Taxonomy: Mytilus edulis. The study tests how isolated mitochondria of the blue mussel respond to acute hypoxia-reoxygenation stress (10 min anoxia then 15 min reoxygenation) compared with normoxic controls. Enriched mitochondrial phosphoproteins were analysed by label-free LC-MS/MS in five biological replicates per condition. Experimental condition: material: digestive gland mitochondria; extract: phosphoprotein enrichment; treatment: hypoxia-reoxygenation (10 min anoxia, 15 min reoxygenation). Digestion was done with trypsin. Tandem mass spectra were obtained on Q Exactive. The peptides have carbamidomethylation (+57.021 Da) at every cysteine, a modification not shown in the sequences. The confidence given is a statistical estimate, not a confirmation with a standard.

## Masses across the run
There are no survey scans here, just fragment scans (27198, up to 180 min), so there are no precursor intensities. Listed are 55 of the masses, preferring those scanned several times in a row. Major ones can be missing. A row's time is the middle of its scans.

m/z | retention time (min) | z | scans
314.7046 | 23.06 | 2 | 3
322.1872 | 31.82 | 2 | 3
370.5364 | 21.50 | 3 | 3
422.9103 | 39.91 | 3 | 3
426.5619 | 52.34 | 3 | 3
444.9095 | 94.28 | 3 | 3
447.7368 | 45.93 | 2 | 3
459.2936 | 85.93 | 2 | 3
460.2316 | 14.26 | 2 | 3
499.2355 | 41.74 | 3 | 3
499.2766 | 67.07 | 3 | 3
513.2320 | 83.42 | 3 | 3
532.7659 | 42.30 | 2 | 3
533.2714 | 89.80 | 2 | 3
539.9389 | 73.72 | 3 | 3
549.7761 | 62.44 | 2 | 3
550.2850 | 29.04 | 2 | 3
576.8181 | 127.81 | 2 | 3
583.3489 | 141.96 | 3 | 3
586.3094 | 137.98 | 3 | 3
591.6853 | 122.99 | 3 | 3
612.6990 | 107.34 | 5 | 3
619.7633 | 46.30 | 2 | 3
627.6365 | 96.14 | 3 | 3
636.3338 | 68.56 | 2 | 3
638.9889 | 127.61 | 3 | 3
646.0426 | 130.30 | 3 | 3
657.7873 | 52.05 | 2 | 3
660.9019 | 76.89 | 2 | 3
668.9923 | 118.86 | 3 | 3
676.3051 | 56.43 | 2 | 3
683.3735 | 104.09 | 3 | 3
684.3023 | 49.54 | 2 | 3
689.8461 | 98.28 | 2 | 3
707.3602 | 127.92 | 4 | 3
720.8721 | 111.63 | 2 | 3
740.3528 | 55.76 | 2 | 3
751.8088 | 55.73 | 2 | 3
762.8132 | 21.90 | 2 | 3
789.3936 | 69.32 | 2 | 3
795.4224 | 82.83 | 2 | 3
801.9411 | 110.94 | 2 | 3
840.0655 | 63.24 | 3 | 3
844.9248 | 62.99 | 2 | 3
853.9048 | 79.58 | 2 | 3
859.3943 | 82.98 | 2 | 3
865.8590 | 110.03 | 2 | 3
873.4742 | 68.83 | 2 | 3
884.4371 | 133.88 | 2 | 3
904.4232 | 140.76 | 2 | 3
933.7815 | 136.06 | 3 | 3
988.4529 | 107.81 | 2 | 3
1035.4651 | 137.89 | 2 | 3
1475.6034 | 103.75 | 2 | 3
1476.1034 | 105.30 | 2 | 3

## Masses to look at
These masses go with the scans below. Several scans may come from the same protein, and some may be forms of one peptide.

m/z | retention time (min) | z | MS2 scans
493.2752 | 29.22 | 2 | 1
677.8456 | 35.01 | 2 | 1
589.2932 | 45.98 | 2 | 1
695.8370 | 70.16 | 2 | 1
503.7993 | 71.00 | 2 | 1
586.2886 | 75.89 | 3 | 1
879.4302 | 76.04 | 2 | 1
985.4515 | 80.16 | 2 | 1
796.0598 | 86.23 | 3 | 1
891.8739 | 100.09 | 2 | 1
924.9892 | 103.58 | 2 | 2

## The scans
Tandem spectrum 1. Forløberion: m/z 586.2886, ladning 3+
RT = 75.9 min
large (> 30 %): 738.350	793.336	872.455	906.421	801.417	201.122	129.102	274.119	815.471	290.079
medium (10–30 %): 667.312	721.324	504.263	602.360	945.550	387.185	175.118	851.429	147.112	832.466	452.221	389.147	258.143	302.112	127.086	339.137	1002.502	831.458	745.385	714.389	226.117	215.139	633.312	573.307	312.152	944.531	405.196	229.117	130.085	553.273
Peaks accounted for: 147.112 is y1 +K, 405.196 is y3 +EE, 504.263 is y4 +V, 633.312 is y5 +E, 793.336 is y6 +C, 906.421 is y7 +L, 339.137 is b3 +NSH, 452.221 is b4 +L, 553.273 is b5 +T, 667.312 is b6 +N, 738.350 is b7 +A, 851.429 is b8 +L, 129.102 is y1-H2O, 130.085 is y1-NH3, 258.143 is y2-H2O, 387.185 is y3-H2O, 721.324 is b7-NH3, 201.122 is internal EV-CO, 215.139 is internal LT, 229.117 is internal EV, 274.119 is internal LC, 290.079 is internal CE, 389.147 is internal CEV
Putative peptide: NSHLTNALLCEVEEK - 99%
Protein: Eukaryotic translation initiation factor 3 subunit H (MEDL_46888, A0A8S3TZM4)

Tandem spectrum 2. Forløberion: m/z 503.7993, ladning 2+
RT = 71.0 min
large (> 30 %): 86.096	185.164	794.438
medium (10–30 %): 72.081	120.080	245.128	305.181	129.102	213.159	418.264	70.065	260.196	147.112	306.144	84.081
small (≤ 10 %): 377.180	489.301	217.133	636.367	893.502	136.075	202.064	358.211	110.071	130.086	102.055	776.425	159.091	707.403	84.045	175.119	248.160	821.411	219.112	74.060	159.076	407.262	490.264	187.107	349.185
Peaks accounted for: 147.112 is y1 +K, 248.160 is y2 +T, 305.181 is y3 +G, 418.264 is y4 +L, 489.301 is y5 +A, 636.367 is y6 +F, 707.403 is y7 +A, 794.438 is y8 +S, 893.502 is y9 +V, 213.159 is b2 +IV, 129.102 is y1-H2O, 130.086 is y1-NH3, 776.425 is y8-H2O, 185.164 is a2, 159.076 is internal SA, 187.107 is internal VS, 219.112 is internal AF, 306.144 is internal SAF, 377.180 is internal SAFA, 72.081 is immonium V, 74.060 is immonium T, 84.081 is immonium K-NH3, 86.096 is immonium L/I, 120.080 is immonium F
Putative peptide: IVSAFALGTK - 99%
Protein: Butanoate coenzyme A-transferase,4-hydroxybutyrate coenzyme A transferase (MEDL_43266, A0A8S3TKU3)

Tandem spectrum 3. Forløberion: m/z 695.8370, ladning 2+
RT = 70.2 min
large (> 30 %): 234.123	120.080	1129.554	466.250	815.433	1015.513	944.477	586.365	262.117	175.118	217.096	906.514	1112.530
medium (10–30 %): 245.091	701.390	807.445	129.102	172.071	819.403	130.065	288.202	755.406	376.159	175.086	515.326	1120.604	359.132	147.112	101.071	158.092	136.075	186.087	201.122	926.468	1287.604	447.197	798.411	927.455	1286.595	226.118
Peaks accounted for: 147.112 is y1 +K, 819.403 is y6, 129.102 is y1-H2O, 755.406 is y6-CH4SO, 201.122 is a2, 101.071 is immonium Q
Putative peptide: IDQTNPEWM(ox)IK - 60% or FNNSDRYYRR - 5%
The evidence is split between these peptides.
Protein: COP9 signalosome complex subunit 4 (MEDL_24758, A0A8S3RWI4), if the peptide is right

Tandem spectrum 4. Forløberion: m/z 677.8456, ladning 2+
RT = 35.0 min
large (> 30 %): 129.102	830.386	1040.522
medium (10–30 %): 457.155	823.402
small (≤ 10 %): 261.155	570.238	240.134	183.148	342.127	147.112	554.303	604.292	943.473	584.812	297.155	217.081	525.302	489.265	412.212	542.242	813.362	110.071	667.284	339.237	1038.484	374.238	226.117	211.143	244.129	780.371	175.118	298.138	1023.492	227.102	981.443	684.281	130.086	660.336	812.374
Peaks accounted for: 147.112 is y1 +K, 261.155 is y2 +N, 374.238 is y3 +I, 489.265 is y4 +D, 604.292 is y5 +D, 830.386 is y7 +PE, 943.473 is y8 +L, 1040.522 is y9 +P, 584.812 is y10 2+ +K, 525.302 is b5, 981.443 is b9, 129.102 is y1-H2O, 130.086 is y1-NH3, 244.129 is y2-NH3, 812.374 is y7-H2O, 813.362 is y7-NH3, 1023.492 is y9-NH3, 297.155 is b3-H2O, 298.138 is b3-NH3, 183.148 is internal PL-CO, 211.143 is internal PL, 227.102 is internal PE, 339.237 is internal KPL, 342.127 is internal PED, 457.155 is internal PEDD, 570.238 is internal PEDDI, 684.281 is internal PEDDIN
Putative peptide: GEKPLPEDDINK - 99%
Protein: Eukaryotic translation initiation factor 3 subunit H (MEDL_46888, A0A8S3TZM4)

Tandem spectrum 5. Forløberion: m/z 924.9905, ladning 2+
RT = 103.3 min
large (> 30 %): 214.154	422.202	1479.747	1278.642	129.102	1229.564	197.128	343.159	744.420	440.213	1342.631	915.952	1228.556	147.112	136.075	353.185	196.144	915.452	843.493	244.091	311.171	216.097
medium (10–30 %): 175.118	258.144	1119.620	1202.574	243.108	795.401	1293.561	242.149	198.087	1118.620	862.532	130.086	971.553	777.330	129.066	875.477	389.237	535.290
Peaks accounted for: 147.112 is y1 +K, 389.237 is y3 +IE, 744.420 is y6 +NQI, 843.493 is y7 +V, 971.553 is y8 +Q, 1118.620 is y9 +F, 1278.642 is y10 +C, 242.149 is b2 +QI, 129.102 is y1-H2O, 130.086 is y1-NH3, 258.144 is y2-H2O, 795.401 is y13-NH3 2+, 353.185 is b3-NH3, 440.213 is b4-NH3, 214.154 is a2, 1119.620 is y9 isotope
Putative peptide: QIQSLCFQVNQIIEK with an M+1 precursor - 99%
Protein: COP9 signalosome complex subunit 4 (MEDL_24758, A0A8S3RWI4)

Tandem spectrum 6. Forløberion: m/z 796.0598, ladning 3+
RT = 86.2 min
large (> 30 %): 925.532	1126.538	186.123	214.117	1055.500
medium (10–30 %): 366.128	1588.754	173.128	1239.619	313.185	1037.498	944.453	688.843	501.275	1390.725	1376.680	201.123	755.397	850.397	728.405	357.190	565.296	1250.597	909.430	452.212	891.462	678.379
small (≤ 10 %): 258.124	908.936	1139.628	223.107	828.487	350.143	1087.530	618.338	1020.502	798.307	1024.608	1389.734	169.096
Peaks accounted for: 618.338 is y5, 755.397 is y6 +H, 1055.500 is y9 +GNE, 1126.538 is y10 +A, 1239.619 is y11 +L, 1376.680 is y12 +H, 688.843 is y12 2+, 1588.754 is y14 +PD, 908.936 is y16 2+ +VE, 944.453 is y17 2+ +A, 1037.498 is y18 2+ +W, 214.117 is b2 +NV, 313.185 is b3 +V, 850.397 is y15-H2O 2+, 186.123 is a2, 258.124 is internal WA, 350.143 is internal PDH, 357.190 is internal VWA, 909.430 is y16 2+ isotope
Putative peptide: NVVWAVEPDHLAGNEHCGIIR - 99%
Protein: MRC (MEDL_31653, A0A8S3SIN1)

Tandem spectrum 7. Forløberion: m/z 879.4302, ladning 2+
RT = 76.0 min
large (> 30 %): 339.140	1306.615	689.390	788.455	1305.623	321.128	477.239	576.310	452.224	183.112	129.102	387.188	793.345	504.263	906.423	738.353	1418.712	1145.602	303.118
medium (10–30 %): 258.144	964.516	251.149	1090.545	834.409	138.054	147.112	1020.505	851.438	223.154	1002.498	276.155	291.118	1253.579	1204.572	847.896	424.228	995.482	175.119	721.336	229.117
Peaks accounted for: 147.112 is y1 +K, 276.155 is y2 +E, 504.263 is y4 +VE, 793.345 is y6 +CE, 906.423 is y7 +L, 1090.545 is y9 +AL, 1204.572 is y10 +N, 1305.623 is y11 +T, 1418.712 is y12 +L, 339.140 is b3 +NSH, 452.224 is b4 +L, 738.353 is b7 +TNA, 851.438 is b8 +L, 964.516 is b9 +L, 1253.579 is b11 +CE, 129.102 is y1-H2O, 258.144 is y2-H2O, 387.188 is y3-H2O, 1002.498 is y8-NH3, 321.128 is b3-H2O, 721.336 is b7-NH3, 834.409 is b8-NH3, 424.228 is a4, 223.154 is internal HL-CO, 229.117 is internal EV, 251.149 is internal HL
Putative peptide: NSHLTNALLCEVEEK with an M+1 precursor - 99%
Protein: Eukaryotic translation initiation factor 3 subunit H (MEDL_46888, A0A8S3TZM4)

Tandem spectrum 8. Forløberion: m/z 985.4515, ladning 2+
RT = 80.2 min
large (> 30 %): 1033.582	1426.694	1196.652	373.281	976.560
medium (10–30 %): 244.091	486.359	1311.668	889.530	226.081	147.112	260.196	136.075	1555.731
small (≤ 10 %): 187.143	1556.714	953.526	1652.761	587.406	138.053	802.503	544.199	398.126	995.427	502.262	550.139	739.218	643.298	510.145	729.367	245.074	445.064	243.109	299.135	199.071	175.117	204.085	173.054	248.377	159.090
Peaks accounted for: 147.112 is y1 +K, 260.196 is y2 +L, 373.281 is y3 +L, 486.359 is y4 +I, 587.406 is y5 +T, 802.503 is y7 +SQ, 889.530 is y8 +S, 976.560 is y9 +S, 1033.582 is y10 +G, 1196.652 is y11 +Y, 1311.668 is y12 +D, 1426.694 is y13 +D, 1555.731 is y14 +E, 173.054 is b2 +GD, 544.199 is b5 +QNE, 1652.761 is y15-NH3, 398.126 is b4-NH3, 243.109 is internal QN, 244.091 is internal DQ, 245.074 is internal ED, 136.075 is immonium Y
Putative peptide: GDQNEDDYGSSSQTILLK - 99%
Protein: C1QL (MEDL_22354, A0A8S3RJ79)

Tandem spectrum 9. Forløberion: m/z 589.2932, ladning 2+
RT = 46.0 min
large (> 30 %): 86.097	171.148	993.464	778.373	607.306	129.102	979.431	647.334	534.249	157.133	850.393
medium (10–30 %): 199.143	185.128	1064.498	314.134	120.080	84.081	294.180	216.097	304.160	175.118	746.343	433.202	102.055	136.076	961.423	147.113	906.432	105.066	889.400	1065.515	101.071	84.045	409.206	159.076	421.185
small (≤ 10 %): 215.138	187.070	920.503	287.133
Peaks accounted for: 175.118 is y1 +R, 304.160 is y2 +E, 433.202 is y3 +E, 534.249 is y4 +T, 647.334 is y5 +I, 778.373 is y6 +M, 906.432 is y7 +Q, 993.464 is y8 +S, 1064.498 is y9 +A, 185.128 is b2 +IA, 287.133 is y2-NH3, 889.400 is y7-NH3, 157.133 is a2, 159.076 is internal AS, 215.138 is internal IT, 216.097 is internal SQ, 84.045 is immonium E-H2O, 86.097 is immonium L/I, 101.071 is immonium Q, 102.055 is immonium E
Putative peptide: IASQMITEER - 90%
Protein: COP9 signalosome complex subunit 4 (MEDL_24758, A0A8S3RWI4)

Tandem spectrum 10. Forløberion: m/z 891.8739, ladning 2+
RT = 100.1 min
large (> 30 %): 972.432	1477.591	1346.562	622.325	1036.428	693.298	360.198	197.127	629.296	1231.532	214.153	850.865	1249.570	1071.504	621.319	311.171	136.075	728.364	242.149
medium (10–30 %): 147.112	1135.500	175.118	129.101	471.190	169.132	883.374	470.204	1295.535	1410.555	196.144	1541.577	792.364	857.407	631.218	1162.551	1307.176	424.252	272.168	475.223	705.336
Peaks accounted for: 175.118 is y1 +R, 360.198 is y3 +AN, 475.223 is y4 +D, 693.298 is y6 +AM(ox), 792.364 is y7 +V, 1036.428 is y9 +DE, 1135.500 is y10 +V, 1295.535 is y11 +C, 1410.555 is y12 +D, 242.149 is b2 +QL, 629.296 is y6-CH4SO, 728.364 is y7-CH4SO, 857.407 is y8-CH4SO, 972.432 is y9-CH4SO, 1071.504 is y10-CH4SO, 1231.532 is y11-CH4SO, 1346.562 is y12-CH4SO, 1477.591 is y13-CH4SO, 470.204 is b4-H2O, 471.190 is b4-NH3, 631.218 is b5-NH3, 214.153 is a2
Putative peptide: QLMDCVDEVAM(ox)DANR - 99%
Protein: Eukaryotic translation initiation factor 3 subunit H (MEDL_46888, A0A8S3TZM4)

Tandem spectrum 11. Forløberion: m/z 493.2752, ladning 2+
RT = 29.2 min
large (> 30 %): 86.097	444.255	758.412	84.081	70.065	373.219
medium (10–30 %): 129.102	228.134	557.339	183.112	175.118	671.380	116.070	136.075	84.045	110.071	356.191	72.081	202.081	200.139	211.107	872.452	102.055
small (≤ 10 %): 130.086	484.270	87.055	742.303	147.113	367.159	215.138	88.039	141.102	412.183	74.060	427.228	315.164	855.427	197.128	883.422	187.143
Peaks accounted for: 175.118 is y1 +R, 373.219 is y3 +PT, 444.255 is y4 +A, 557.339 is y5 +I, 671.380 is y6 +N, 758.412 is y7 +S, 872.452 is y8 +N, 228.134 is b2 +LN, 315.164 is b3 +S, 356.191 is y3-NH3, 427.228 is y4-NH3, 855.427 is y8-NH3, 211.107 is b2-NH3, 412.183 is b4-NH3, 200.139 is a2, 484.270 is precursor-H2O 2+, 202.081 is internal NS, 70.065 is immonium P, 74.060 is immonium T, 86.097 is immonium L/I, 87.055 is immonium N
Putative peptide: LNSNIAPTR - 99%
Protein: Phosphoinositide phospholipase C (MEDL_67255, A0A8S3VD46)

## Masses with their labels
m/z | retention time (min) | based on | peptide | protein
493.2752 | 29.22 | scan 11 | LNSNIAPTR | Phosphoinositide phospholipase C (A0A8S3VD46)
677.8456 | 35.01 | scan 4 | GEKPLPEDDINK | Eukaryotic translation initiation factor 3 subunit H (A0A8S3TZM4)
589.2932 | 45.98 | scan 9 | IASQMITEER | COP9 signalosome complex subunit 4 (A0A8S3RWI4)
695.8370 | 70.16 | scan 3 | IDQTNPEWM(ox)IK (uncertain) | COP9 signalosome complex subunit 4 (A0A8S3RWI4), if the peptide is right
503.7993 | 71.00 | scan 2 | IVSAFALGTK | Butanoate coenzyme A-transferase,4-hydroxybutyrate coenzyme A transferase (A0A8S3TKU3)
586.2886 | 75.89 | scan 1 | NSHLTNALLCEVEEK | Eukaryotic translation initiation factor 3 subunit H (A0A8S3TZM4)
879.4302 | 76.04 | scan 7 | NSHLTNALLCEVEEK with an M+1 precursor | Eukaryotic translation initiation factor 3 subunit H (A0A8S3TZM4)
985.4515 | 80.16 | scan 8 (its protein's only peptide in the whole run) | GDQNEDDYGSSSQTILLK | C1QL (A0A8S3RJ79) (rests on one peptide)
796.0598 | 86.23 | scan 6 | NVVWAVEPDHLAGNEHCGIIR | MRC (A0A8S3SIN1)
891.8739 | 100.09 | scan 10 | QLMDCVDEVAM(ox)DANR | Eukaryotic translation initiation factor 3 subunit H (A0A8S3TZM4)
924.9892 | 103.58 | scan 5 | QIQSLCFQVNQIIEK with an M+1 precursor | COP9 signalosome complex subunit 4 (A0A8S3RWI4)

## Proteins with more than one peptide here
- Scans 1, 4, 7 and 10: 3 peptides of Eukaryotic translation initiation factor 3 subunit H (MEDL_46888, A0A8S3TZM4). These scans cover residues 182-196, 220-234 and 267-278 of its 329 residues.
- Scans 5 and 9: 2 peptides of COP9 signalosome complex subunit 4 (MEDL_24758, A0A8S3RWI4). These scans cover residues 851-860 and 886-900 of its 920 residues. Scan 3 may belong here too.